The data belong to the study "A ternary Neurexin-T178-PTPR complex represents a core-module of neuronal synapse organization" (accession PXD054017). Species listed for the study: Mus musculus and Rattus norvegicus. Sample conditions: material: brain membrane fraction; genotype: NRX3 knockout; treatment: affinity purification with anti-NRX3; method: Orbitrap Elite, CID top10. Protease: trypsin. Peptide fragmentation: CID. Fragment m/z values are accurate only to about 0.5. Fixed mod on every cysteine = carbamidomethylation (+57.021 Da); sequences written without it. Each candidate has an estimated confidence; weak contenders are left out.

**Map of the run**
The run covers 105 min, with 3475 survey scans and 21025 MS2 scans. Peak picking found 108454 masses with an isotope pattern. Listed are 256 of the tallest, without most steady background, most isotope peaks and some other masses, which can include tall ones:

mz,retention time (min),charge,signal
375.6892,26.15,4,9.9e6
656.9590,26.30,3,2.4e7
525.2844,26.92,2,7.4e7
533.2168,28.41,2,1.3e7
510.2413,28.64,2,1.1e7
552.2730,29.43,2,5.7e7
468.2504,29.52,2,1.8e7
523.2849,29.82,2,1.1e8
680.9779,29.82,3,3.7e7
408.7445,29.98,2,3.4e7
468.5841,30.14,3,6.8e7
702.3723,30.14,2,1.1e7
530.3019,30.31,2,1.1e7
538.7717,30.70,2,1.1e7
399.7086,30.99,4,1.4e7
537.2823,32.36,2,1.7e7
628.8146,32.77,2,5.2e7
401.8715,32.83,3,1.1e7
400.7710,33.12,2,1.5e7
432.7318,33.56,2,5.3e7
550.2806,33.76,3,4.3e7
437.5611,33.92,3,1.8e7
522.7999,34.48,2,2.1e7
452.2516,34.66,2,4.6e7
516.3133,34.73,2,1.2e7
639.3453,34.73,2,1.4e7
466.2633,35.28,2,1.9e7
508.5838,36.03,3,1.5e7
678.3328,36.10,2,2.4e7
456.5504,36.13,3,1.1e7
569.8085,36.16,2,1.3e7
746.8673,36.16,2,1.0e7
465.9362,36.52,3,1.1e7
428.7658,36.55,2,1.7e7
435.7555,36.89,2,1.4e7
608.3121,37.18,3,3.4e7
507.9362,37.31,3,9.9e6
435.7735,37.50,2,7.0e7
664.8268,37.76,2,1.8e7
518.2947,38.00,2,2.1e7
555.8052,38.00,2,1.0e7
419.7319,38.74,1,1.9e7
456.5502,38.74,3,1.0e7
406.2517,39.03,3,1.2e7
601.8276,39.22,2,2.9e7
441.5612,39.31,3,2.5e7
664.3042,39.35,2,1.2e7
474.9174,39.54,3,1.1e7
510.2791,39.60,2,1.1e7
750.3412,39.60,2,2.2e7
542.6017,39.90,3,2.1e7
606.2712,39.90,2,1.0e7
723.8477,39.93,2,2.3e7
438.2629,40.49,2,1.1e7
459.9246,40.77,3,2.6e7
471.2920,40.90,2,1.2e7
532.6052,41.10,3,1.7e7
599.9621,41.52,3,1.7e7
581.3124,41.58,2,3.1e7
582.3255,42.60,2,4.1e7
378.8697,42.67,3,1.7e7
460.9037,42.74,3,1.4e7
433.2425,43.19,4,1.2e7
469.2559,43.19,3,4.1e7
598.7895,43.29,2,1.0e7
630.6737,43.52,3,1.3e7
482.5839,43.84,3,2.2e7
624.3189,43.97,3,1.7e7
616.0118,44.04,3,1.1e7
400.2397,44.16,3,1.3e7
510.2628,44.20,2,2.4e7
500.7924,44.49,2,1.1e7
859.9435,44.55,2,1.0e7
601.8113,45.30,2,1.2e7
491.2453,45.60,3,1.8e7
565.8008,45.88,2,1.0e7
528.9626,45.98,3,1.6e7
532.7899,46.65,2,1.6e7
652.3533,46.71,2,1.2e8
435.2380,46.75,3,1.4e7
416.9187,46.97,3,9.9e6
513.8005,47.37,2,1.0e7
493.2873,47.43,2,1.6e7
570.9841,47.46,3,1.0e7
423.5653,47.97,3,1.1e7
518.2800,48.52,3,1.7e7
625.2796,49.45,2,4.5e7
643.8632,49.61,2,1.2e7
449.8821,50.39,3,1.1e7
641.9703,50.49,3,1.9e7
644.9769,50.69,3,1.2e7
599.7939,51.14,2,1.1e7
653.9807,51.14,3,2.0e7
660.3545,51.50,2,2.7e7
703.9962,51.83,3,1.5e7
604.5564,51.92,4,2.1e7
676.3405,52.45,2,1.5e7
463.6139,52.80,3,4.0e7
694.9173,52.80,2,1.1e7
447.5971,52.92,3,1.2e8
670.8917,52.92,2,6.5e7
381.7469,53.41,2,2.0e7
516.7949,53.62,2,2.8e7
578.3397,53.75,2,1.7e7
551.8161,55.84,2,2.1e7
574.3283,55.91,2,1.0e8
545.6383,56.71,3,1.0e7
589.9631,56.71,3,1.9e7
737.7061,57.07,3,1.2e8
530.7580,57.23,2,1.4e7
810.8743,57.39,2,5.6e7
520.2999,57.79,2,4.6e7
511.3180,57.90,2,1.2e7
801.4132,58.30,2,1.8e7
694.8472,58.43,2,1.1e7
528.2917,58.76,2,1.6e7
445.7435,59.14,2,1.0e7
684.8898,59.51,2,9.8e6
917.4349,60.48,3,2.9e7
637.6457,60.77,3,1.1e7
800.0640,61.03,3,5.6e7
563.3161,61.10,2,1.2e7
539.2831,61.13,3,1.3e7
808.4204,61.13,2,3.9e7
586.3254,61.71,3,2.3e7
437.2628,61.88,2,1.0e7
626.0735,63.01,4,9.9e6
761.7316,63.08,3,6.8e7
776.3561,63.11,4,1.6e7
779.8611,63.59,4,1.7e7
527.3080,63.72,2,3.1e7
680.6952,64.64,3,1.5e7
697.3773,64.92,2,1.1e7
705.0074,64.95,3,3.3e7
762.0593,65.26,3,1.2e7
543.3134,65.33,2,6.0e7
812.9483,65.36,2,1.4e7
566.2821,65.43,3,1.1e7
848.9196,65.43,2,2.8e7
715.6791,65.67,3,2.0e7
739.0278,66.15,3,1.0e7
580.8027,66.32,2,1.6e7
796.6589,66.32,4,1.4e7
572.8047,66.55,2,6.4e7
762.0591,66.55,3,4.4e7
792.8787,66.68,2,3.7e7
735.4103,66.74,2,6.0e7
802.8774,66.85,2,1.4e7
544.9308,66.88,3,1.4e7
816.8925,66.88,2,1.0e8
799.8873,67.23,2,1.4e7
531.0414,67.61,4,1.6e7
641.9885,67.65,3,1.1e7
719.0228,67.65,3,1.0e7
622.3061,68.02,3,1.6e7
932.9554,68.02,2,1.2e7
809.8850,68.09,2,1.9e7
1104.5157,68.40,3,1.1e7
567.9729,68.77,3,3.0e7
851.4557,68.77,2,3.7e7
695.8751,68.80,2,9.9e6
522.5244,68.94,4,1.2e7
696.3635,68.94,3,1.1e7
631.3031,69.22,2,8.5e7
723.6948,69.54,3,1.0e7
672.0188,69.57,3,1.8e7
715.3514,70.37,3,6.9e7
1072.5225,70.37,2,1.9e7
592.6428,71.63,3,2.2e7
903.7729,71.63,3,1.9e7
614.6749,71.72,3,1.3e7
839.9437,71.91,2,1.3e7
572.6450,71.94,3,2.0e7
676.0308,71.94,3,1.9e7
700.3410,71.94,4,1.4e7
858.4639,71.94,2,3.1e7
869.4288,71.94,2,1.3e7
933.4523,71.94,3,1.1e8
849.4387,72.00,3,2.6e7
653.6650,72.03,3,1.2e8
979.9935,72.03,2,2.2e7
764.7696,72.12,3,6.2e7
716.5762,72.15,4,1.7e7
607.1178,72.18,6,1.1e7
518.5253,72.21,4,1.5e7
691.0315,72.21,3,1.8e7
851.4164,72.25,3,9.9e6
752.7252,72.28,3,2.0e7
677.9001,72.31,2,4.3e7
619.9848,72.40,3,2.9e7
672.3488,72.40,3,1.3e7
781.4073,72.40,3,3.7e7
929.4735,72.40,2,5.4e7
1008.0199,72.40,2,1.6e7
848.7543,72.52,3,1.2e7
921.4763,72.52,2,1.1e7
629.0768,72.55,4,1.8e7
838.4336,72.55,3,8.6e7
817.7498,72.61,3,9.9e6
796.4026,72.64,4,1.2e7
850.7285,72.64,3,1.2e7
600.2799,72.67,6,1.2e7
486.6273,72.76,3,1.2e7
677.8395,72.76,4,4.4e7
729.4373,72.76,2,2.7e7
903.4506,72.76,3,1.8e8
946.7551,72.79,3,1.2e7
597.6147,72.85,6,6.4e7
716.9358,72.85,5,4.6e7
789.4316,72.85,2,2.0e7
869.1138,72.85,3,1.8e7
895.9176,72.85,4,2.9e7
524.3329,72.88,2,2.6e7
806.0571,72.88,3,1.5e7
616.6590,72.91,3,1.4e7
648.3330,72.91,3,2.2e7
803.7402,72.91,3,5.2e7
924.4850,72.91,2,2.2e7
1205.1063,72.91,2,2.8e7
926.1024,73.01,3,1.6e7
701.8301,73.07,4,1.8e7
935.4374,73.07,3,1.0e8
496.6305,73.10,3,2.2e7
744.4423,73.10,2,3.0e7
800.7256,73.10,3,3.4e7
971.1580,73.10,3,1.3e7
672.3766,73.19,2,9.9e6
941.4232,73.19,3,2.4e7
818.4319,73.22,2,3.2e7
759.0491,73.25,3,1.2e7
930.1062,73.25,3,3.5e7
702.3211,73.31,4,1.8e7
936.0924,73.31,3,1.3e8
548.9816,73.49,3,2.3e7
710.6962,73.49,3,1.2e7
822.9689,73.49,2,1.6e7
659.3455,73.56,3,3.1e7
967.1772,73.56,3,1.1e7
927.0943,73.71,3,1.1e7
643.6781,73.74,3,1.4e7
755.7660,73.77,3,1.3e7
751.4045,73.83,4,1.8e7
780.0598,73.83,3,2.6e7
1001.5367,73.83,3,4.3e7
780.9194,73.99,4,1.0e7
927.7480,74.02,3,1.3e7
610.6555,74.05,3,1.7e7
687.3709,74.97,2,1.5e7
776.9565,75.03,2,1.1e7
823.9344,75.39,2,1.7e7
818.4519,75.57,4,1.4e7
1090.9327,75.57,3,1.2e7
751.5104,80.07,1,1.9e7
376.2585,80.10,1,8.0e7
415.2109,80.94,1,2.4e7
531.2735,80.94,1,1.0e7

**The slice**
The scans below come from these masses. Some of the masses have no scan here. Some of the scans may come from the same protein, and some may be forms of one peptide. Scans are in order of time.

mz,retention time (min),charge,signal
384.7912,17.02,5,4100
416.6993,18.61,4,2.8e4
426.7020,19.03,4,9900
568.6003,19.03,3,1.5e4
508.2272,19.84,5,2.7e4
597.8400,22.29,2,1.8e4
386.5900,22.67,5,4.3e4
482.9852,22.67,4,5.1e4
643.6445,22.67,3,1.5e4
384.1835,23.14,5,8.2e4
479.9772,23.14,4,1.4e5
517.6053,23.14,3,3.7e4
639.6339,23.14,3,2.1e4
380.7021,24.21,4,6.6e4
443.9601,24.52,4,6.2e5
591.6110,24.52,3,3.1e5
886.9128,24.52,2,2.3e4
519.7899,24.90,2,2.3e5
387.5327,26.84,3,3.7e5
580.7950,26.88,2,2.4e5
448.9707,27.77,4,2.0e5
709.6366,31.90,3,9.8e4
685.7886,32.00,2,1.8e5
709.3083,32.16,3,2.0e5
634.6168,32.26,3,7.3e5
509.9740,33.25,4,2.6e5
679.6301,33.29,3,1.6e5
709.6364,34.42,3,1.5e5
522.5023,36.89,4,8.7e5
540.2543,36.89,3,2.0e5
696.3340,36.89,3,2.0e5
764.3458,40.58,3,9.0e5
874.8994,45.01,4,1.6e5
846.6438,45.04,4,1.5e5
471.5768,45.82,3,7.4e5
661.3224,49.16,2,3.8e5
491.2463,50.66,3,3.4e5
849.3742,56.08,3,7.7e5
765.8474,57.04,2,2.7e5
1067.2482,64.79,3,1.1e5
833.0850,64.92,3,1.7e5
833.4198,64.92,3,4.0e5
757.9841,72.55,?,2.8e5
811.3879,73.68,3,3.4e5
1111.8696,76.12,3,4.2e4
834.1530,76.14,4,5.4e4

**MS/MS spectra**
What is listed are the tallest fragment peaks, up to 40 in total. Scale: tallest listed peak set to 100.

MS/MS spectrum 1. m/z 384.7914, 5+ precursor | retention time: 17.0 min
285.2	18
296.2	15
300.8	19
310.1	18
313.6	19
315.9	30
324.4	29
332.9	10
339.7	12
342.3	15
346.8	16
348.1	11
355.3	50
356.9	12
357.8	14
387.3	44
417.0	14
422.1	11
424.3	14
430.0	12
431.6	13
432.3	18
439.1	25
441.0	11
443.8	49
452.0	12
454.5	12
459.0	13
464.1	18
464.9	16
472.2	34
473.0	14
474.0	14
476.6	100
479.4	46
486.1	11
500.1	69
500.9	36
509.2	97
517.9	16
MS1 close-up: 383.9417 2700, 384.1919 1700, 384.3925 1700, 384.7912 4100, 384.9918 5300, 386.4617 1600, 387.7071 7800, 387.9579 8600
Possible peptides:
1. QKYPHHATAIM(+15.99)GHQER (high, 99%)
Protein: Sickle tail protein (Skt, A2AQ25, Mus musculus)
Peak labels: 479.4 = y8(2+), 432.3 = y3, 517.9 = b9(2+)

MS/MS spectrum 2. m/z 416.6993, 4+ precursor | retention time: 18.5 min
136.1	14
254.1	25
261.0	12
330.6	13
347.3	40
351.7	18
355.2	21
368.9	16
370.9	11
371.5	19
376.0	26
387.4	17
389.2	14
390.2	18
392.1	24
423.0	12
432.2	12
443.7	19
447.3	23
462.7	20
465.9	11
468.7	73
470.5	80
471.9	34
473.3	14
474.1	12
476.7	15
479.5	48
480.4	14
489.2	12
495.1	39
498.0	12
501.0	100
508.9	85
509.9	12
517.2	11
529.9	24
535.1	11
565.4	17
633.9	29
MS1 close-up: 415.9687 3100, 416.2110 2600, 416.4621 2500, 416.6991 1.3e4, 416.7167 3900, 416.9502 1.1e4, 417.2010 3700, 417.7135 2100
Possible peptides:
1. YPHHATAIM(+15.99)GHQER (high, 99%)
Protein: Sickle tail protein (Skt, A2AQ25, Mus musculus)
Peak labels: 501.0 = y13(3+), 468.7 = y12(3+), 479.5 = y8(2+), 347.3 = b9(3+), 633.9 = y11(2+), 529.9 = y9(2+), 443.7 = y7(2+), 565.4 = y10(2+), 387.4 = y6(2+), 136.1 = immonium Y, 261.0 = b2, 432.2 = y3, 517.2 = b4-18, 535.1 = b4

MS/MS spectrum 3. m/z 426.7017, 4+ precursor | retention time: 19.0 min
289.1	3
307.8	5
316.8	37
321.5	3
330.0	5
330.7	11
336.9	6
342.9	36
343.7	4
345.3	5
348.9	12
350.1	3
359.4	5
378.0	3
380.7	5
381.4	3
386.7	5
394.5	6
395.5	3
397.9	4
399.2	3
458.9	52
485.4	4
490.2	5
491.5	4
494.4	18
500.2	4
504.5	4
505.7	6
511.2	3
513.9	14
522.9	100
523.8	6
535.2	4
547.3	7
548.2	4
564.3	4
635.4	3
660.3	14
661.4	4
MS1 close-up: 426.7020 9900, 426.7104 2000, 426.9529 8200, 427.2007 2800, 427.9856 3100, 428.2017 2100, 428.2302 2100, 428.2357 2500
Possible peptides:
1. MRSDGLGASGHASSTNR (high, 99%)
Protein: BTB/POZ domain-containing protein 8 (Btbd8, D3YUB6, Mus musculus)
Peak labels: 522.9 = y11(2+), 458.9 = y9(2+), 494.4 = y10(2+), 660.3 = b6, 513.9 = y11-18(2+), 348.9 = y11(3+), 330.7 = b6(2+), 490.2 = b4, 564.3 = y5, 661.4 = b6+i, 635.4 = y6, 289.1 = y2

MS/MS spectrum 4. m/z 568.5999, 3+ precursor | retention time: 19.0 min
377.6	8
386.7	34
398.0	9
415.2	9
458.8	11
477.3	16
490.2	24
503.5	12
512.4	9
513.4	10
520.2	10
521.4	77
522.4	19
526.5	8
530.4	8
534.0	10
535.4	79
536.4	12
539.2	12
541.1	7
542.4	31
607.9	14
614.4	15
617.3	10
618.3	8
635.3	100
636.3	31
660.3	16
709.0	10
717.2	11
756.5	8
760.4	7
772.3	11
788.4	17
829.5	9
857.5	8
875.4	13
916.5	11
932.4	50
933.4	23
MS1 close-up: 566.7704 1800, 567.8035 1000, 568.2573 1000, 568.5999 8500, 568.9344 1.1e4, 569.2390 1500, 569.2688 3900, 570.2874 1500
Same neutral mass as scan 3, at another charge and at about the same time. Recurring here: scan 3's b4, b6, y6 and y9(2+).
Possible peptides:
1. MRSDGLGASGHASSTNR (high, 99%)
Protein: BTB/POZ domain-containing protein 8 (Btbd8, D3YUB6, Mus musculus)
Peak labels: 635.3 = y6, 535.4 = b11(2+), 932.4 = b10, 386.7 = y12(3+) or y7(2+), 636.3 = y6+i, 490.2 = b4, 933.4 = b10+i, 788.4 = b8, 477.3 = y4, 660.3 = b6, 614.4 = b13(2+), 607.9 = y13(2+), 875.4 = b9, 458.8 = y9(2+), 772.3 = y7, 717.2 = b7, 916.5 = y9, 709.0 = y15(2+), 617.3 = y6-18, 415.2 = y8(2+), 829.5 = y8, 756.5 = b16-18(2+), 857.5 = b9-18

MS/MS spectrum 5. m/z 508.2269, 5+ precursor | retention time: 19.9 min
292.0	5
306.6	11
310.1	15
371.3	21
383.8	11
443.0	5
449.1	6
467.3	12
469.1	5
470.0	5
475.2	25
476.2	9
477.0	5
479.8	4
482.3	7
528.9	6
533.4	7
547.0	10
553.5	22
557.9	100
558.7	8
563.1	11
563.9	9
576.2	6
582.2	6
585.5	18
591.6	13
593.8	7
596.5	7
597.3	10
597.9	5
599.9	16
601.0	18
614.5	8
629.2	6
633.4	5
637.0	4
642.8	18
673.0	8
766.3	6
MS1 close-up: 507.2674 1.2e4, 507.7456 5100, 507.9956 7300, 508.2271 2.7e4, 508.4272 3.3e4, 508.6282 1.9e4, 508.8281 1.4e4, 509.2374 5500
Possible peptides:
1. HGDCRDPVQQPHEGGTPGHGNER (high, 99%)
Protein: Voltage-dependent T-type calcium channel subunit alpha-1H (Cacna1h, O88427, Mus musculus)
Peak labels: 557.9 = b15(3+), 475.2 = y4, 371.3 = b6(2+) or y11(3+), 642.8 = b18(3+), 599.9 = y17(3+), 310.1 = b3, 591.6 = b16(3+), 306.6 = y5(2+), 383.8 = y7(2+), 547.0 = y11-18(2+), 597.3 = b10(2+), 476.2 = y4+i, 673.0 = y13(2+), 766.3 = y7, 292.0 = b3-18

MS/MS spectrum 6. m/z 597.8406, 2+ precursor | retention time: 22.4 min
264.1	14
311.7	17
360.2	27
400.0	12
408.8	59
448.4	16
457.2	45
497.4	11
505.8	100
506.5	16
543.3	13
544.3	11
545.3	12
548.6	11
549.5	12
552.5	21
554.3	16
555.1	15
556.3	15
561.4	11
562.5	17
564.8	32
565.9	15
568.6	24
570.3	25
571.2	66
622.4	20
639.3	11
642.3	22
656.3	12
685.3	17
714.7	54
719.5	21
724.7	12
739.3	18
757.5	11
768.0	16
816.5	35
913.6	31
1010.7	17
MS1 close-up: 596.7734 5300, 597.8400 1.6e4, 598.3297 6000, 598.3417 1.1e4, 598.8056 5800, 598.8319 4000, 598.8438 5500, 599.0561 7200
Possible peptides:
1. SPPPPPPPPRR (high, 99%)
Protein: Sickle tail protein (Skt, A2AQ25, Mus musculus)
Peak labels: 505.8 = y9(2+), 408.8 = y7(2+), 457.2 = y8(2+), 816.5 = y7, 913.6 = y8, 360.2 = y6(2+), 719.5 = y6, 622.4 = y5, 1010.7 = y9, 311.7 = y5(2+), 264.1 = b3-18

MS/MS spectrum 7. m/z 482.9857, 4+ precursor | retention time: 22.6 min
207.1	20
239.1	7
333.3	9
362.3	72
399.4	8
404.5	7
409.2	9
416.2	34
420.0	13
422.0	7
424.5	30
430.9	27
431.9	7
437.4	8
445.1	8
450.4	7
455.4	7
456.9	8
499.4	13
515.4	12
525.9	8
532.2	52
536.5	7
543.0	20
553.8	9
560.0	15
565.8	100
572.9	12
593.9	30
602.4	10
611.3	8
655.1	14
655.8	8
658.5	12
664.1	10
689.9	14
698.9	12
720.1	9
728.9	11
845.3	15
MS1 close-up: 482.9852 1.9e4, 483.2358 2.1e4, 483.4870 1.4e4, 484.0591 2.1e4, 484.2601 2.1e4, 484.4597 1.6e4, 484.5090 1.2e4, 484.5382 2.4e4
Possible peptides:
1. SFTHEQDSHGNSSVIKR (high, 99%)
Protein: BTB/POZ domain-containing protein 8 (Btbd8, D3YUB6, Mus musculus)
Peak labels: 565.8 = y15(3+), 362.3 = y10(3+), 532.2 = y14(3+), 416.2 = y3, 430.9 = y8(2+), 543.0 = y10(2+), 207.1 = a2, 845.3 = b7, 499.4 = y9(2+), 515.4 = y4, 698.9 = b13-18(2+), 728.9 = y13(2+), 602.4 = y5 or b5, 333.3 = y9(3+), 720.1 = y13-18(2+), 399.4 = y3-17

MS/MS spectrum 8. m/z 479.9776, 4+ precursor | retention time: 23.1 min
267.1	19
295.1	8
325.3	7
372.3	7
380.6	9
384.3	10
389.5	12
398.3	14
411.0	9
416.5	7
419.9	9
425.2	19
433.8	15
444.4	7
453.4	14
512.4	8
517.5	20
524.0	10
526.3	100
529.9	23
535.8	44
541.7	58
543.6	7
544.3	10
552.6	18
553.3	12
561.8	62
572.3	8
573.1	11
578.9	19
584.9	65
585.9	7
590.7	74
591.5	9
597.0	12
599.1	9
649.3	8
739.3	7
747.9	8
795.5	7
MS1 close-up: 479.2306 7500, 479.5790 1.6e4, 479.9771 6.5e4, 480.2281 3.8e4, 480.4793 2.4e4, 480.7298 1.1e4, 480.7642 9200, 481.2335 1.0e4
Possible peptides:
1. FFKENEATTAEHNHNK (high, 99%)
Protein: BTB/POZ domain-containing protein 8 (Btbd8, D3YUB6, Mus musculus)
Peak labels: 526.3 = y9(2+), 590.7 = y15(3+), 561.8 = y10(2+), 541.7 = y14(3+), 267.1 = a2, 433.8 = b7(2+), 398.3 = y3, 649.3 = y5, 512.4 = y4, 295.1 = b2, 747.9 = y13(2+), 325.3 = y5(2+), 795.5 = b6

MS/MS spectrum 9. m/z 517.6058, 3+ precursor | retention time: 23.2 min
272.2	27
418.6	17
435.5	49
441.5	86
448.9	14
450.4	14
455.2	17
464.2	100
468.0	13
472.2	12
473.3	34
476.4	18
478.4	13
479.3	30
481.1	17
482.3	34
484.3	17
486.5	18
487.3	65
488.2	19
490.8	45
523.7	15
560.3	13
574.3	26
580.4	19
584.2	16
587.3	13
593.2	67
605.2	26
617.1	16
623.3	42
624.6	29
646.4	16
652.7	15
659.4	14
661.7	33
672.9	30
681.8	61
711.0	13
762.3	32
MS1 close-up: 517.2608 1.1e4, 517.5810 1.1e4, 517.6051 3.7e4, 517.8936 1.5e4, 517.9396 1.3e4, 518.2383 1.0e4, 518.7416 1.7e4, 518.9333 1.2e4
Possible peptides:
1. DLHTRPATATPSAGR (high, 99%)
Protein: Microtubule cross-linking factor 1 (Mtcl1, Q3UHU5, Mus musculus)
Peak labels: 593.2 = y12(2+), 487.3 = y5, 623.3 = b5, 482.3 = b9(2+), 661.7 = y13(2+), 479.3 = y14(3+), 488.2 = y5+i, 659.4 = y7

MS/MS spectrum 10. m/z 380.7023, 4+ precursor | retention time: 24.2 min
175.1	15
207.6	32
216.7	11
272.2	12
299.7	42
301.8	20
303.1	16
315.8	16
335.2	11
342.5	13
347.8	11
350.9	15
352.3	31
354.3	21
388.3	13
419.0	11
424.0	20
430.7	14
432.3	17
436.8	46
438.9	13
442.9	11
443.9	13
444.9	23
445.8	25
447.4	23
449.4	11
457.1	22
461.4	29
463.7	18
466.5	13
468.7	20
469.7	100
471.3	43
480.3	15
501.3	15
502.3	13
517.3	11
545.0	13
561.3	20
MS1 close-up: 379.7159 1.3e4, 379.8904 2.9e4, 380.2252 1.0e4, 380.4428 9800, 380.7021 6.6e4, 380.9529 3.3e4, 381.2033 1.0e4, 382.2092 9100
Possible peptides:
1. LHHELETVEEKR (high, 99%)
Protein: Microtubule cross-linking factor 1 (Mtcl1, Q3UHU5, Mus musculus)
Peak labels: 469.7 = y11(3+), 471.3 = b8-18(2+), 445.8 = y7(2+), 561.3 = y4, 432.3 = y3, 303.1 = y2, 315.8 = b5(2+), 480.3 = b8(2+), 175.1 = y1, 430.7 = b7(2+), 545.0 = b9(2+), 388.3 = b3, 517.3 = b4

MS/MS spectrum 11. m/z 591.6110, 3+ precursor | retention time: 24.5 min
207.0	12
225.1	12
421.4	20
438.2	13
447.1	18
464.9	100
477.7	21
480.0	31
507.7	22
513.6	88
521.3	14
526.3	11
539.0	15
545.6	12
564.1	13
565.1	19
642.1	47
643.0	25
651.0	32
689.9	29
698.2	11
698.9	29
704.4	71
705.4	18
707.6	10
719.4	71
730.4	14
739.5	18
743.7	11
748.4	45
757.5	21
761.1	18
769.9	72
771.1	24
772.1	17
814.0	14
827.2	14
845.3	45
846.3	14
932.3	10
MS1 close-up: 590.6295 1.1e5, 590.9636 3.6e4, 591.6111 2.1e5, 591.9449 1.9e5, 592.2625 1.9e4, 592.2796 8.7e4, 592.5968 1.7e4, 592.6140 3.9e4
Compared with scan 7, this peptide measures about 156.10 Da lighter. Recurring here: that scan's b7. Moved by the same mass, divided by the ion's charge: that scan's y9(2+) to 421.4 (y8(2+) here), y10(2+) to 464.9 (y9(2+) here), y13(2+) to 651.0 (y12(2+) here), y14(3+) to 480.0 (y13(3+) here).
Possible peptides:
1. SFTHEQDSHGNSSVIK (high, 99%)
Protein: BTB/POZ domain-containing protein 8 (Btbd8, D3YUB6, Mus musculus)
Peak labels: 464.9 = y9(2+), 769.9 = y14(2+), 719.4 = y13(2+), 704.4 = y7, 748.4 = b14-18(2+), 845.3 = b7, 651.0 = y12(2+), 480.0 = y13(3+), 698.9 = b13-18(2+), 757.5 = b14(2+), 421.4 = y8(2+), 705.4 = y7+i, 814.0 = b15(2+), 846.3 = b7+i, 730.4 = b6, 564.1 = b10(2+), 207.0 = a2, 526.3 = b9-18(2+), 932.3 = b8

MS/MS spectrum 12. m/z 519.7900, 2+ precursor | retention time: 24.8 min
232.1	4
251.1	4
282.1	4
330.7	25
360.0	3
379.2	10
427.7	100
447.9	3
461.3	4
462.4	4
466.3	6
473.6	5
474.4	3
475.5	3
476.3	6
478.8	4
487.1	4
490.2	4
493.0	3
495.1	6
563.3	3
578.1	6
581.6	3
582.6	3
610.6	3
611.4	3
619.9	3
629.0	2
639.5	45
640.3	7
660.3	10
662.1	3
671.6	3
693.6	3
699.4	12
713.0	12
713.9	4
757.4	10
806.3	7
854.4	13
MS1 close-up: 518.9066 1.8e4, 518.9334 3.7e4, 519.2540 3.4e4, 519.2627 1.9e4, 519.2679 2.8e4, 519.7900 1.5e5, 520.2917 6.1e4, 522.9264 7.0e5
Relative to scan 6, this peptide measures about 156.10 Da lighter. Moved by the same mass, divided by the ion's charge: that scan's y5 to 466.3 (y4 here), y6 to 563.3 (y5 here), y7 to 660.3 (y6 here), y7(2+) to 330.7 (y6(2+) here), y8 to 757.4 (y7 here).
Possible peptides:
1. SPPPPPPPPR (high, 99%)
Protein: Sickle tail protein (Skt, A2AQ25, Mus musculus)
Peak labels: 427.7 = y8(2+), 330.7 = y6(2+), 854.4 = y8, 379.2 = b4, 660.3 = y6, 757.4 = y7, 466.3 = y4, 282.1 = b3, 563.3 = y5

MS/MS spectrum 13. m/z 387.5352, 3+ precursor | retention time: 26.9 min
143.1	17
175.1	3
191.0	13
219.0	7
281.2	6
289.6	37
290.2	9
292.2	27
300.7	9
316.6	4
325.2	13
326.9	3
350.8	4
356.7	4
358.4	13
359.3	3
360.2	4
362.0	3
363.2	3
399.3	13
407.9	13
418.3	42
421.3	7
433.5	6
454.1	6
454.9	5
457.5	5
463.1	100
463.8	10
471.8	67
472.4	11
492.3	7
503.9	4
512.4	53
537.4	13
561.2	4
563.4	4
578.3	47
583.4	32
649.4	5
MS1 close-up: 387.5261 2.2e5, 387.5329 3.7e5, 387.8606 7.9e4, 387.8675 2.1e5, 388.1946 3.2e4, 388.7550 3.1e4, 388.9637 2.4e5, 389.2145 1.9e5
Possible peptides:
1. RLELACQDR (fairly high, 90%)
Protein: BTB/POZ domain-containing protein 8 (Btbd8, D3YUB6, Mus musculus)
Peak labels: 512.4 = b4, 578.3 = y4, 418.3 = y3, 289.6 = y4(2+), 583.4 = b5, 292.2 = b5(2+), 325.2 = y5(2+), 399.3 = b3, 290.2 = y2, 649.4 = y5, 561.2 = y4-17, 363.2 = b6-18(2+), 175.1 = y1

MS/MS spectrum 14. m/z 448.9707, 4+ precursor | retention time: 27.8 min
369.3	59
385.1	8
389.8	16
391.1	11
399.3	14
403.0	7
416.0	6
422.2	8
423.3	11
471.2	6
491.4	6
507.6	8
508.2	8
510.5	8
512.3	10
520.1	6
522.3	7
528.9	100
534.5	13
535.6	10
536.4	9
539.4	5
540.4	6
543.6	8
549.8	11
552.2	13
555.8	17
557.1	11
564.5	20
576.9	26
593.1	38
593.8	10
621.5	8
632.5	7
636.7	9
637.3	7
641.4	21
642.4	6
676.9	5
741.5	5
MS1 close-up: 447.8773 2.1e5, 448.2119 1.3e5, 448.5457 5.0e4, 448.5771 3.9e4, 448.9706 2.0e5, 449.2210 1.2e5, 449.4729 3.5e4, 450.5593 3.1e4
Possible peptides:
1. RQNLEHYN(+0.98)GKEFEK (high, 98%)
Protein: Sickle tail protein (Skt, A2AQ25, Mus musculus)
Peak labels: 528.9 = b8(2+), 369.3 = y6(2+), 576.9 = y9(2+), 641.4 = b5 or y10(2+), 389.8 = b6(2+), 399.3 = b3, 552.2 = y4, 423.3 = y3, 512.3 = b4, 621.5 = b10(2+), 508.2 = y8(2+), 471.2 = b7(2+), 676.9 = b11-18(2+)

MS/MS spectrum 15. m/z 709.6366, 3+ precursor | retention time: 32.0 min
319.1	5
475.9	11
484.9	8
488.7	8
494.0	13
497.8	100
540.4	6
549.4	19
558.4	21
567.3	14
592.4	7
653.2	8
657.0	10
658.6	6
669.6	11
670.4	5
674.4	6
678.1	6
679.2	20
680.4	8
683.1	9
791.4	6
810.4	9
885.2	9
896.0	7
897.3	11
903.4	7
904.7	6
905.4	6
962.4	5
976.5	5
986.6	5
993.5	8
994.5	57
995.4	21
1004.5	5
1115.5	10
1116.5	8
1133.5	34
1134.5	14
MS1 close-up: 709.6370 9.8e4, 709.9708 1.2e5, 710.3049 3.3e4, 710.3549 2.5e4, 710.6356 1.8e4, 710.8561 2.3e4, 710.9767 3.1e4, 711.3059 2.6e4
Possible peptides:
1. ETGRENTDTEPSMSCIN(+0.98)GK (fairly high, 95%)
Protein: BTB/POZ domain-containing protein 8 (Btbd8, D3YUB6, Mus musculus)
Peak labels: 497.8 = y9(2+), 994.5 = y9, 1133.5 = b10, 995.4 = y9+i, 558.4 = b10-18(2+), 679.2 = y6, 567.3 = b10(2+), 1134.5 = b10+i, 494.0 = b9-18(2+), 897.3 = y8, 1115.5 = b10-18, 810.4 = y7, 488.7 = y9-18(2+), 1116.5 = b10-18+i, 680.4 = y6+i, 903.4 = b8, 896.0 = b16-18(2+), 592.4 = y5, 319.1 = y3, 962.4 = b17(2+), 1004.5 = b9

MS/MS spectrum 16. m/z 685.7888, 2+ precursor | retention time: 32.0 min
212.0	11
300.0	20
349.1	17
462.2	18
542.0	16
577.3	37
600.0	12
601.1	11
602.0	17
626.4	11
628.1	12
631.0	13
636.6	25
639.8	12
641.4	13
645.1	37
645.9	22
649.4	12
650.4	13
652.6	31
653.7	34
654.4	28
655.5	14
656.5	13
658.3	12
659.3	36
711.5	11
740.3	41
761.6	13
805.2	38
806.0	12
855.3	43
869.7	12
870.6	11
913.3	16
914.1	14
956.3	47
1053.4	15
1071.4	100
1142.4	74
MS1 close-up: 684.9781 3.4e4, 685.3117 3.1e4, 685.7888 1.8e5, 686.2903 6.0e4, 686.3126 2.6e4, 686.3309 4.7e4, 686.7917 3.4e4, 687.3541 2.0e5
Possible peptides:
1. NNAS(+27.99)TDYDLSDK (fairly high, 90%)
Protein: Large ribosomal subunit protein uL3 (Rpl3, P27659, Mus musculus)
Peak labels: 1071.4 = y9, 1142.4 = y10, 956.3 = y8, 855.3 = y7, 740.3 = y6, 577.3 = y5, 300.0 = b3, 462.2 = y4, 349.1 = y3, 1053.4 = y9-18, 212.0 = b2-17

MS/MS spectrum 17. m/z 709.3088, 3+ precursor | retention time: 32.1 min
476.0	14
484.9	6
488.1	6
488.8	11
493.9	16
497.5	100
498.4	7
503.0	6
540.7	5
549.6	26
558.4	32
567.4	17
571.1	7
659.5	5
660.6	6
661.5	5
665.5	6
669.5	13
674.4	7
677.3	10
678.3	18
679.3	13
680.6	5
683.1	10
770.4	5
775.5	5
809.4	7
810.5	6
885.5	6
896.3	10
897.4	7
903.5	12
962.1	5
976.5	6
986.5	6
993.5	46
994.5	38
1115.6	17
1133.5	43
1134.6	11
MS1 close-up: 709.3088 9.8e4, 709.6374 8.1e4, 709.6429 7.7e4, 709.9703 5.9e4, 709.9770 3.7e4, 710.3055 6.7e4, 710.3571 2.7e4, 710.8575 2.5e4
Against scan 15, this peptide measures about 0.98 Da lighter. Recurring here: scan 15's b8, b10, b10(2+), b17(2+) and y9(2+).
Possible peptides:
1. ETGRENTDTEPSMSCINGK (fairly high, 90%)
Protein: BTB/POZ domain-containing protein 8 (Btbd8, D3YUB6, Mus musculus)
Peak labels: 497.5 = y9(2+), 993.5 = y9, 1133.5 = b10, 558.4 = b10-18(2+), 678.3 = y6, 567.4 = b10(2+), 493.9 = b9-18(2+), 903.5 = b8, 1134.6 = b10+i, 896.3 = y8, 809.4 = y7, 897.4 = y8+i, 885.5 = b8-18, 986.5 = b9-18, 962.1 = b17(2+), 659.5 = b12(2+), 770.4 = b7-18

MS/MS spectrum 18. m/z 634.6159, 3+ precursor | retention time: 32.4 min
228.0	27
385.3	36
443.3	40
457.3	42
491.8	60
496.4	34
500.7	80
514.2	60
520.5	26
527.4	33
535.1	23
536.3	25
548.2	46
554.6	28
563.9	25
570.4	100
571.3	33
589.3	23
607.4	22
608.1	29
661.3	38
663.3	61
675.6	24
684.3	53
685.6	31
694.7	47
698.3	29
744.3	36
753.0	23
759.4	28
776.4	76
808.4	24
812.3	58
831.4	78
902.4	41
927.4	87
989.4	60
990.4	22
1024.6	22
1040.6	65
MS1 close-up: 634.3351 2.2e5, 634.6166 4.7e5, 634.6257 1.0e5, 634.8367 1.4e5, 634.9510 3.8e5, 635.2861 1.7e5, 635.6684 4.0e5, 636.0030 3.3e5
Possible peptides:
1. (-17.03)-QGGGDHQIHSASDDEIPR (high, 99%)
Protein: BTB/POZ domain-containing protein 8 (Btbd8, D3YUB6, Mus musculus)
Peak labels: 500.7 = b10(2+), 831.4 = y7, 776.4 = b8, 663.3 = b7, 989.4 = y9, 514.2 = y4, 491.8 = b10-18(2+), 684.3 = y12(2+), 694.7 = b14(2+), 457.3 = b9(2+), 902.4 = y8, 744.3 = y6, 385.3 = y3, 759.4 = b15(2+), 536.3 = b11(2+), 563.9 = y10(2+), 753.0 = y13(2+), 535.1 = b6, 990.4 = y9+i

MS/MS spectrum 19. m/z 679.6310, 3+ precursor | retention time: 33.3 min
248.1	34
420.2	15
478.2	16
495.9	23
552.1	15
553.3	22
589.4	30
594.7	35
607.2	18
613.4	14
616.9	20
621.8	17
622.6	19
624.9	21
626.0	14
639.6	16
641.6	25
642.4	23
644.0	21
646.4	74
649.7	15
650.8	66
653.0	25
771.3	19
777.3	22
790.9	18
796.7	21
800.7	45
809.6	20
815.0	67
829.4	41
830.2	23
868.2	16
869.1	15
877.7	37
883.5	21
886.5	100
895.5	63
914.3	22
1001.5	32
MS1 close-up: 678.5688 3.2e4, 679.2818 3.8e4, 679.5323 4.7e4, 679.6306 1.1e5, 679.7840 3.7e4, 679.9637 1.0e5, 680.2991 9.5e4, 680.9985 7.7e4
Possible peptides:
1. EAAHSFQQHSTFMDGDTK (fairly high, 90%)
Protein: BTB/POZ domain-containing protein 8 (Btbd8, D3YUB6, Mus musculus)
Peak labels: 886.5 = b16-18(2+), 815.0 = y14(2+), 895.5 = b16(2+), 248.1 = y2, 1001.5 = y9, 589.4 = y15(3+), 914.3 = y8, 883.5 = y15(2+), 809.6 = b14(2+), 771.3 = b7 or y13(2+), 478.2 = b5-18, 420.2 = y4

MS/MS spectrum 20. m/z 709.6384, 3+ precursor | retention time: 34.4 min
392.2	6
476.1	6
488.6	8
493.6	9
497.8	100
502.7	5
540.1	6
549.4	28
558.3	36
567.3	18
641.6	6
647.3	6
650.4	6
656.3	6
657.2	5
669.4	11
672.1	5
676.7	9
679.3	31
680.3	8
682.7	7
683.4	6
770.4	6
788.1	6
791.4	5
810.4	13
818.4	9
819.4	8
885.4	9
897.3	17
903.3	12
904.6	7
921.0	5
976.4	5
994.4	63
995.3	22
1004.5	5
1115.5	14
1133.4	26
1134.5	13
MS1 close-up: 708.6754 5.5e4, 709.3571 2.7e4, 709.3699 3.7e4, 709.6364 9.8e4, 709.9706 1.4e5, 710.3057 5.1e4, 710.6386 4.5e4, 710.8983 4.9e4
The same precursor as scan 15, but 2 min later. Recurring here: that scan's b9, b10, b10(2+), y6, y7, y8, y9 and y9(2+).
Possible peptides:
1. ETGRENTDTEPSMSCIN(+0.98)GK (fairly high, 85%)
Protein: BTB/POZ domain-containing protein 8 (Btbd8, D3YUB6, Mus musculus)
Peak labels: 497.8 = y9(2+), 994.4 = y9, 558.3 = b10-18(2+), 679.3 = y6, 1133.4 = b10, 995.3 = y9+i, 567.3 = b10(2+), 897.3 = y8, 1115.5 = b10-18, 810.4 = y7, 1134.5 = b10+i, 903.3 = b8, 885.4 = b8-18, 680.3 = y6+i, 650.4 = b12-18(2+), 770.4 = b7-18, 502.7 = b9(2+), 1004.5 = b9

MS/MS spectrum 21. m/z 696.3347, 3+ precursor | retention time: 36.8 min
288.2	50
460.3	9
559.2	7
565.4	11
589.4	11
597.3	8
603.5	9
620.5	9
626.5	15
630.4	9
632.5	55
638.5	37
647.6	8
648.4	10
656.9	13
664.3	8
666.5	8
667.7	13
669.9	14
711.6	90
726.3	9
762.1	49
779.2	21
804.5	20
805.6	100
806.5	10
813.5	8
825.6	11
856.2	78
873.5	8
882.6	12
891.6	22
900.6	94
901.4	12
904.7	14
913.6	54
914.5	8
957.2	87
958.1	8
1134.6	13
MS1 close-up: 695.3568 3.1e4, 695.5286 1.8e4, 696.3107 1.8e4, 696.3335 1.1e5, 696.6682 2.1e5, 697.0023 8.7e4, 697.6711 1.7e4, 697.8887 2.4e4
Possible peptides:
1. SSSDTSTPEELKVHEGDLR (high, 99%)
Protein: BTB/POZ domain-containing protein 8 (Btbd8, D3YUB6, Mus musculus)
Peak labels: 805.6 = y14(2+), 900.6 = b17(2+), 711.6 = y12(2+), 957.2 = y17(2+) or b18(2+), 856.2 = y15(2+), 913.6 = y16(2+), 288.2 = y2, 762.1 = y13(2+), 638.5 = y17(3+) or b18(3+), 891.6 = b17-18(2+), 904.7 = y16-18(2+), 1134.6 = b11, 667.7 = y18(3+), 565.4 = b6, 825.6 = y7, 589.4 = y5, 648.4 = b7-18, 460.3 = y4 or b5-18, 726.3 = y6, 666.5 = b7

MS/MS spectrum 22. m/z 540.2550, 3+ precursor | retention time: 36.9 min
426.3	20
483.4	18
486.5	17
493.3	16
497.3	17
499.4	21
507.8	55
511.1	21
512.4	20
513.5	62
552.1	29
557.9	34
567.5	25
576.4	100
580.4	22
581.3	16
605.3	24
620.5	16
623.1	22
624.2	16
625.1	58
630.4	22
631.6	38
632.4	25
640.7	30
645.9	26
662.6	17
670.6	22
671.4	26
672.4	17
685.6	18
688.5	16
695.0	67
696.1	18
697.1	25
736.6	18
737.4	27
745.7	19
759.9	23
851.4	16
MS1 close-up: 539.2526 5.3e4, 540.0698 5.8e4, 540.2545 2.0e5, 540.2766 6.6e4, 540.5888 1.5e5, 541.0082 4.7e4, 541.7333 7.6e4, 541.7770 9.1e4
Possible peptides:
1. (-17.03)-QNLEHYNGKEFEK (high, 99%)
Protein: Sickle tail protein (Skt, A2AQ25, Mus musculus)
Peak labels: 576.4 = y9(2+), 507.8 = y8(2+), 640.7 = y10(2+), 552.1 = y4, 737.4 = y6, 605.3 = b5, 426.3 = y7(2+), 851.4 = y7

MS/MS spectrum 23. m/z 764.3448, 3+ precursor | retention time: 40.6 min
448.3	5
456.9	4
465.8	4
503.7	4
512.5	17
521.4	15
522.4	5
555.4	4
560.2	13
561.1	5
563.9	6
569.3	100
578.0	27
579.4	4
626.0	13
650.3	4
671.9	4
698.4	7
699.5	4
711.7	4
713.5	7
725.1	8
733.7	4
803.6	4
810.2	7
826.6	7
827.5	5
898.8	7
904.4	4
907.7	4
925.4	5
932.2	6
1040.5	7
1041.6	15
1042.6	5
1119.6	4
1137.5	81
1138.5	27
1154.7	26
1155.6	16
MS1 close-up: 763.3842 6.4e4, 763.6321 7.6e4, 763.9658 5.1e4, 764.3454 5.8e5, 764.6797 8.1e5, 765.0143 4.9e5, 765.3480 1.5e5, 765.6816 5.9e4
Possible peptides:
1. LTFHGAAQSQLPDDCATEDSK (high, 99%)
Protein: BTB/POZ domain-containing protein 8 (Btbd8, D3YUB6, Mus musculus)
Peak labels: 569.3 = y10(2+), 1137.5 = y10, 1138.5 = y10+i, 578.0 = b11(2+), 1154.7 = b11, 512.5 = b10-18(2+), 1155.6 = b11+i, 521.4 = b10(2+), 1041.6 = b10, 626.0 = y11(2+), 560.2 = y10-18(2+), 826.6 = b8, 698.4 = b7, 1040.5 = y9, 925.4 = y8, 1042.6 = b10+i, 579.4 = y5, 650.3 = y6

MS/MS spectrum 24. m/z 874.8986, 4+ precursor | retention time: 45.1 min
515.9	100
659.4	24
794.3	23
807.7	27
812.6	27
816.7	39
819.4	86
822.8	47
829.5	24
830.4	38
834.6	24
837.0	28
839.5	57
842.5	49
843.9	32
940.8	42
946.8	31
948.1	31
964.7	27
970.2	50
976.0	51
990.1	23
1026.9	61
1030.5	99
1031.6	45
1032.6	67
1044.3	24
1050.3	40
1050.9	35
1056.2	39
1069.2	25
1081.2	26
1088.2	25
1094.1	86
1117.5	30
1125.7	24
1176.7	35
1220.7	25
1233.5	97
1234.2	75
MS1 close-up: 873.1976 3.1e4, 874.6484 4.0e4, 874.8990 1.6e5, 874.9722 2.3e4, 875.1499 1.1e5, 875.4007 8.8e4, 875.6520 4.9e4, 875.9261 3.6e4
Possible peptides:
1. SELAGIEQSHTSAYKDSSQCN(+0.98)GNPNCGSIAALK picked at isotope +1 (low, 55%)
2. SELAGIEQSHTSAYKDSSQCNGN(+0.98)PNCGSIAALK picked at isotope +1 (very low, 5%)
3. SELAGIEQ(+0.98)SHTSAYKDSSQCNGNPNCGSIAALK picked at isotope +1 (very low, 5%)
Protein: BTB/POZ domain-containing protein 8 (Btbd8, D3YUB6, Mus musculus), if the peptide is right
Peak labels, assuming the first: 515.9 = y10(2+), 1030.5 = y10, 1233.5 = b23(2+), 1094.1 = y31(3+), 819.4 = y8, 976.0 = y27(3+), 1031.6 = y10+i, 1056.2 = y30(3+) or b30(3+), 1176.7 = b22(2+), 946.8 = b18(2+) or b26(3+), 1117.5 = b32(3+), 659.4 = y7

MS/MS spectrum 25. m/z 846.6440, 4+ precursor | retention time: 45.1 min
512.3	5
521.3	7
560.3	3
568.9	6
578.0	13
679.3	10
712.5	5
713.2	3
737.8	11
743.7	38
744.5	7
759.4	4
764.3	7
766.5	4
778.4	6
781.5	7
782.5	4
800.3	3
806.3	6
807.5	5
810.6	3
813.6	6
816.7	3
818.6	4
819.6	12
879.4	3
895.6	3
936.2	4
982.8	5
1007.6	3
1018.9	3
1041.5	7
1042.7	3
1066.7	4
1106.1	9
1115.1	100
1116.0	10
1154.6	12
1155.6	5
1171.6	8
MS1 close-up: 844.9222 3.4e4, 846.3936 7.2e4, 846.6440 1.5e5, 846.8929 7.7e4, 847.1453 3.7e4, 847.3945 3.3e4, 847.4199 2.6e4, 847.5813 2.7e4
Possible peptides:
1. LTFHGAAQSQLPDDCATEDSKCATVTSAVSSK picked at isotope +1 (fairly high, 90%)
Protein: BTB/POZ domain-containing protein 8 (Btbd8, D3YUB6, Mus musculus)
Peak labels: 1115.1 = y21(2+), 743.7 = y21(3+), 578.0 = b11(2+), 1154.6 = b11, 737.8 = y21-18(3+), 679.3 = y7, 1106.1 = y21-18(2+), 1171.6 = y22(2+), 1041.5 = b10, 521.3 = b10(2+), 778.4 = y8, 1155.6 = b11+i, 1066.7 = y20(2+), 879.4 = y9, 560.3 = y6-18

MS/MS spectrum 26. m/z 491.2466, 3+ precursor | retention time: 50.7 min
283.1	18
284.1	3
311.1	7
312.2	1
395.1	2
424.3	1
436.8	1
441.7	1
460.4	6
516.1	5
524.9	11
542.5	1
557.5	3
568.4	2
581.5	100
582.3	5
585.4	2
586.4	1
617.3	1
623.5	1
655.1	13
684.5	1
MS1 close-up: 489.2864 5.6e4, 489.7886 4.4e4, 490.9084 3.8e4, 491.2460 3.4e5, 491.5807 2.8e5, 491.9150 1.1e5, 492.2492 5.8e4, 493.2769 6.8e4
Possible peptides:
1. YFLEMQDKLER (high, 99%)
Protein: Microtubule-associated serine/threonine-protein kinase 3 (Mast3, Q3U214, Mus musculus)
Peak labels: 581.5 = y9(2+), 283.1 = a2, 655.1 = y10(2+), 524.9 = y8(2+), 311.1 = b2, 460.4 = y7(2+)

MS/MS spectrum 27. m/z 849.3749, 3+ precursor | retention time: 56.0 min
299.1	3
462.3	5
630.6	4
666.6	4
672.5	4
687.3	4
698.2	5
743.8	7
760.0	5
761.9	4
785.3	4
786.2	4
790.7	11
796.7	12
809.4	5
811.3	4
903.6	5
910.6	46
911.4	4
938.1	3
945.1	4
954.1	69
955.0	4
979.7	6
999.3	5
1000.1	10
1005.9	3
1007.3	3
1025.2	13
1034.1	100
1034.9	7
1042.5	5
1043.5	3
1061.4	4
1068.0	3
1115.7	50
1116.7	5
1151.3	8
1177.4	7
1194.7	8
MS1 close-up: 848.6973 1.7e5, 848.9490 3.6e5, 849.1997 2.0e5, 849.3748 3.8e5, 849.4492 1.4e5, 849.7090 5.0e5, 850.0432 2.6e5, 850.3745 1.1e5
Possible peptides:
1. SASAYCSPSLQAEMHMEQSLYR (high, 99%)
Protein: Sickle tail protein (Skt, A2AQ25, Mus musculus)
Peak labels: 1034.1 = y17(2+), 954.1 = y16(2+), 1115.7 = y18(2+), 910.6 = y15(2+), 1025.2 = y17-18(2+), 796.7 = y20(3+), 790.7 = y20-18(3+), 1151.3 = y19(2+), 462.3 = b5-18, 299.1 = b4-18

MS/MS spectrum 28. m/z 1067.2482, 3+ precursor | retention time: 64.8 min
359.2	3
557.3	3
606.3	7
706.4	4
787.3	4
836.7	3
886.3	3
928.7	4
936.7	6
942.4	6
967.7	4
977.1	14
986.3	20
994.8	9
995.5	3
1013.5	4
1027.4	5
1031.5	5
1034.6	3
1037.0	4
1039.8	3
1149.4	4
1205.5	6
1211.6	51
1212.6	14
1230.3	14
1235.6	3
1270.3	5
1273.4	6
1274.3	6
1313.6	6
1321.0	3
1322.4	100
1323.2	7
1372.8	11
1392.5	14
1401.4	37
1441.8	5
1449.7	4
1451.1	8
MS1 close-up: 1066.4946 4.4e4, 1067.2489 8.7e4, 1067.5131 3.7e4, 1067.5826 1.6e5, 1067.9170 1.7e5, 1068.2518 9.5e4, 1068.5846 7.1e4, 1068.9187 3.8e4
Possible peptides:
1. SLVVGTPSPTLSRPLSPLSVPTAGNSPLDSPR (fairly high, 90%)
Protein: Microtubule-associated serine/threonine-protein kinase 3 (Mast3, Q3U214, Mus musculus)
Peak labels: 1322.4 = y26(2+), 1211.6 = y12, 1401.4 = y28(2+), 986.3 = b20-18(2+), 1392.5 = y28-18(2+) or b14, 1230.3 = y24(2+), 1212.6 = y12+i, 1372.8 = y27(2+), 994.8 = y30-18(3+) or b20(2+), 1451.1 = y29(2+), 606.3 = y12(2+), 942.4 = y9, 1441.8 = y29-18(2+), 967.7 = y29(3+), 1013.5 = y10, 557.3 = b6, 359.2 = y3

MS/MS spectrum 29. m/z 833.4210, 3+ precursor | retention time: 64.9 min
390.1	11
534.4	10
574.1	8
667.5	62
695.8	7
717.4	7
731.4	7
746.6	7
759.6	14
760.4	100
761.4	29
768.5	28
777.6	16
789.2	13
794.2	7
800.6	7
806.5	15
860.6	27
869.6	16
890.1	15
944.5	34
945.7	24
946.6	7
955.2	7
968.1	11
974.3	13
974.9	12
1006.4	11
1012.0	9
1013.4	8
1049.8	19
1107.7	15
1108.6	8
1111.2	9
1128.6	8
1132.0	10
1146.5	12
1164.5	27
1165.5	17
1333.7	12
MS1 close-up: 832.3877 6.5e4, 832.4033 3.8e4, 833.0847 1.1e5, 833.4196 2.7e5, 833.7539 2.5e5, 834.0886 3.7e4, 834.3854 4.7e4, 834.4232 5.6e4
Possible peptides:
1. EFVDKQVCGTPEYIAPEVIFR picked at isotope +1 (fairly high, 90%)
Protein: Microtubule-associated serine/threonine-protein kinase 3 (Mast3, Q3U214, Mus musculus)
Peak labels: 760.4 = y6, 667.5 = y11(2+), 944.5 = y8, 761.4 = y6+i, 768.5 = b13-18(2+), 1164.5 = b10, 860.6 = b15-18(2+), 1165.5 = b10+i, 869.6 = b15(2+), 777.6 = b13(2+), 1107.7 = y9, 1333.7 = y11, 1006.4 = b8, 534.4 = y4, 1111.2 = y19(2+), 1108.6 = y9+i, 695.8 = b12(2+), 746.6 = y13(2+)

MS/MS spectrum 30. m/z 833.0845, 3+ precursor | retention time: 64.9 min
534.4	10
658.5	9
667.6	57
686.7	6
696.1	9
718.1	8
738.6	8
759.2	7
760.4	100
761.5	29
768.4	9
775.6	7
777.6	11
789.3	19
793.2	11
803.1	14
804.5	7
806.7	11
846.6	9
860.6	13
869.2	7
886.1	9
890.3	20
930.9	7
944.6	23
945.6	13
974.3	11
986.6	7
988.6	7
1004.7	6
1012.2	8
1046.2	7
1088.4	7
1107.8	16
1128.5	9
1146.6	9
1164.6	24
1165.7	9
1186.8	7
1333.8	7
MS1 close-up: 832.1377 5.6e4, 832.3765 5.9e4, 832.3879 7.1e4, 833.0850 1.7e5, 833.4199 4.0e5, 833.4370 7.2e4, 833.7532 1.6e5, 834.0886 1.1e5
Possible peptides:
1. EFVDKQVCGTPEYIAPEVIFR (fairly high, 90%)
Protein: Microtubule-associated serine/threonine-protein kinase 3 (Mast3, Q3U214, Mus musculus)
Peak labels: 760.4 = y6, 667.6 = y11(2+), 761.5 = y6+i, 1164.6 = b10, 944.6 = y8, 1107.8 = y9, 945.6 = y8+i, 860.6 = b15-18(2+), 777.6 = b13(2+), 534.4 = y4, 1146.6 = b10-18, 768.4 = b13-18(2+), 846.6 = b7, 696.1 = b12(2+), 1165.7 = b10+i, 658.5 = y11-18(2+), 718.1 = y12(2+), 1088.4 = b19(2+), 930.9 = y16-18(2+), 1333.8 = y11, 988.6 = b8-18

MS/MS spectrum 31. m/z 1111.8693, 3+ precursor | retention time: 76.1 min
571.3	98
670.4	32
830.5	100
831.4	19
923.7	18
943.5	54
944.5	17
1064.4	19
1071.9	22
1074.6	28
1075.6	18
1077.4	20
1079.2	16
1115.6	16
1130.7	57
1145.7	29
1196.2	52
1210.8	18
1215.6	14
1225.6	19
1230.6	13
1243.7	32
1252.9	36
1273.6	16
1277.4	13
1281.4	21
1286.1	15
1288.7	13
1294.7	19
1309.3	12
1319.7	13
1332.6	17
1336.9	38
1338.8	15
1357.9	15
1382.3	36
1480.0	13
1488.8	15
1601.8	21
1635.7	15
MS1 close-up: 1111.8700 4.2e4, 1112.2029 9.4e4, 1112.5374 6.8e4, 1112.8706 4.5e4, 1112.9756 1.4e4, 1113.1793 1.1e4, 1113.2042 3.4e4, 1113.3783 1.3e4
Possible peptides:
1. DLTSDDVQQLQNMLGCELQAMLCVPVISR (high, 99%)
Protein: cGMP-dependent 3',5'-cyclic phosphodiesterase (Pde2a, Q922S4, Mus musculus)
Peak labels: 830.5 = y7, 571.3 = y5, 1130.7 = b20(2+), 943.5 = y8, 1196.2 = b21(2+), 1382.3 = b24(2+), 1252.9 = b22(2+), 1243.7 = b11 or b22-18(2+), 670.4 = y6, 1145.7 = y10, 1074.6 = y9, 1601.8 = b14, 1225.6 = b11-18, 1294.7 = y22(2+), 831.4 = y7+i, 1075.6 = y9+i, 923.7 = y16(2+), 944.5 = y8+i, 1332.6 = b23(2+), 1273.6 = y11, 1115.6 = b10, 1488.8 = b13, 1480.0 = b26(2+), 1230.6 = y21(2+)

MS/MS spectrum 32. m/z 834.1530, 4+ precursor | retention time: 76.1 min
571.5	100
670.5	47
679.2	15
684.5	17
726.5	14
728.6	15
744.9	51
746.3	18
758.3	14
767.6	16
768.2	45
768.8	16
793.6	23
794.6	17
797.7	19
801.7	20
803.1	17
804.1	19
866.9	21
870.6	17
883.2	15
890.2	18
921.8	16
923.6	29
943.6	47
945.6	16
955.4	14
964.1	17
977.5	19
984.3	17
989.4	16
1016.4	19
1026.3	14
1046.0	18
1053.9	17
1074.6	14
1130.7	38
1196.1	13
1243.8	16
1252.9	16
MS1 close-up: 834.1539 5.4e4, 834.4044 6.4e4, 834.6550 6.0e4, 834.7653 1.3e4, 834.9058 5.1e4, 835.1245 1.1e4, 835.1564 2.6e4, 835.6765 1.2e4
Same neutral mass as scan 31, in a different charge state and at about the same time. The peaks in common include that scan's b20(2+), b21(2+), b22(2+), y5, y6, y8, y9 and y16(2+).
Possible peptides:
1. DLTSDDVQQLQNMLGCELQAMLCVPVISR (fairly high, 90%)
Protein: cGMP-dependent 3',5'-cyclic phosphodiesterase (Pde2a, Q922S4, Mus musculus)
Peak labels: 571.5 = y5, 744.9 = b13(2+), 943.6 = y8, 670.5 = y6, 1130.7 = b20(2+), 923.6 = y16(2+), 866.9 = y15(2+), 801.7 = b14(2+), 746.3 = b7, 1046.0 = y18(2+), 1252.9 = b22(2+), 1243.8 = b11 or b22-18(2+), 989.4 = y17(2+), 1074.6 = y9, 1196.1 = b21(2+)

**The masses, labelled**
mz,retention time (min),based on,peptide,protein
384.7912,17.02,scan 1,QKYPHHATAIM(+15.99)GHQER,Skt
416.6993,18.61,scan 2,YPHHATAIM(+15.99)GHQER,Skt
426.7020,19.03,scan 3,MRSDGLGASGHASSTNR,Btbd8
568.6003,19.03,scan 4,MRSDGLGASGHASSTNR,Btbd8
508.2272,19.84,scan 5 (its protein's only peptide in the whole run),HGDCRDPVQQPHEGGTPGHGNER,Cacna1h (rests on one peptide)
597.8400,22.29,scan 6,SPPPPPPPPRR,Skt
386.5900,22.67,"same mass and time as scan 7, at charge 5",SFTHEQDSHGNSSVIKR,Btbd8
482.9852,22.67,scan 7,SFTHEQDSHGNSSVIKR,Btbd8
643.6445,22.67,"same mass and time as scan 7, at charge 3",SFTHEQDSHGNSSVIKR,Btbd8
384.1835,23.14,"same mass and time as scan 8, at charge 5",FFKENEATTAEHNHNK,Btbd8
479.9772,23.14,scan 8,FFKENEATTAEHNHNK,Btbd8
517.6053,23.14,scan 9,DLHTRPATATPSAGR,Mtcl1
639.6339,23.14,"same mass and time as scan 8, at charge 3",FFKENEATTAEHNHNK,Btbd8
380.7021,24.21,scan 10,LHHELETVEEKR,Mtcl1
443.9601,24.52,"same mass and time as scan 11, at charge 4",SFTHEQDSHGNSSVIK,Btbd8
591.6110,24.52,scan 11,SFTHEQDSHGNSSVIK,Btbd8
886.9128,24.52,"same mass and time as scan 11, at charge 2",SFTHEQDSHGNSSVIK,Btbd8
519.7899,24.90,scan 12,SPPPPPPPPR,Skt
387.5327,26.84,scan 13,RLELACQDR,Btbd8
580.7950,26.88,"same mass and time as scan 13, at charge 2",RLELACQDR,Btbd8
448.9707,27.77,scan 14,RQNLEHYN(+0.98)GKEFEK,Skt
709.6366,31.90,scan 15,ETGRENTDTEPSMSCIN(+0.98)GK,Btbd8
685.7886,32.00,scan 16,NNAS(+27.99)TDYDLSDK,Rpl3
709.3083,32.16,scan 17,ETGRENTDTEPSMSCINGK,Btbd8
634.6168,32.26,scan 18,(-17.03)-QGGGDHQIHSASDDEIPR,Btbd8
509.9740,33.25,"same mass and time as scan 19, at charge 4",EAAHSFQQHSTFMDGDTK,Btbd8
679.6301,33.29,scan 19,EAAHSFQQHSTFMDGDTK,Btbd8
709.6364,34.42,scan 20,ETGRENTDTEPSMSCIN(+0.98)GK,Btbd8
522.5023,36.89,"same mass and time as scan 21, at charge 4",SSSDTSTPEELKVHEGDLR,Btbd8
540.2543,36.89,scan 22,(-17.03)-QNLEHYNGKEFEK,Skt
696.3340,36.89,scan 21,SSSDTSTPEELKVHEGDLR,Btbd8
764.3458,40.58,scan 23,LTFHGAAQSQLPDDCATEDSK,Btbd8
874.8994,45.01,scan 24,SELAGIEQSHTSAYKDSSQCN(+0.98)GNPNCGSIAALK picked at isotope +1 (uncertain),"Btbd8, if the peptide is right"
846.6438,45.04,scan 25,LTFHGAAQSQLPDDCATEDSKCATVTSAVSSK picked at isotope +1,Btbd8
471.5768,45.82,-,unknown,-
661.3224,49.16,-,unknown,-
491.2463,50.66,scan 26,YFLEMQDKLER,Mast3
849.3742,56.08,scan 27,SASAYCSPSLQAEMHMEQSLYR,Skt
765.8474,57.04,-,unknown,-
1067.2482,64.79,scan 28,SLVVGTPSPTLSRPLSPLSVPTAGNSPLDSPR,Mast3
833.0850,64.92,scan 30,EFVDKQVCGTPEYIAPEVIFR,Mast3
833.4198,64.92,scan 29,EFVDKQVCGTPEYIAPEVIFR picked at isotope +1,Mast3
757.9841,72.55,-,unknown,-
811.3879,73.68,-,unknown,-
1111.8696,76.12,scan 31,DLTSDDVQQLQNMLGCELQAMLCVPVISR,Pde2a
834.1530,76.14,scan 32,DLTSDDVQQLQNMLGCELQAMLCVPVISR,Pde2a

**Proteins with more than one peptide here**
- Scans 1, 2, 6, 12, 14, 22 and 27: 7 peptides of Sickle tail protein (Skt, A2AQ25, Mus musculus). These scans cover residues 99-114, 431-452, 981-994 and 1049-1059 of its 1946 residues.
- Scans 3, 4, 7, 8, 11, 13, 15, 17, 18, 19, 20, 21, 23 and 25: 11 peptides of BTB/POZ domain-containing protein 8 (Btbd8, D3YUB6, Mus musculus). These scans cover residues 578-594, 788-804, 1002-1010, 1090-1108, 1130-1161, 1260-1278, 1286-1303, 1447-1462 and 1519-1536 of its 1751 residues. Scan 24 may belong here too.
- Scans 9 and 10: 2 peptides of Microtubule cross-linking factor 1 (Mtcl1, Q3UHU5, Mus musculus). These scans cover residues 51-65 and 427-438 of its 1945 residues.
- Scans 26, 28, 29 and 30: 3 peptides of Microtubule-associated serine/threonine-protein kinase 3 (Mast3, Q3U214, Mus musculus). These scans cover residues 54-85, 260-270 and 556-576 of its 1321 residues.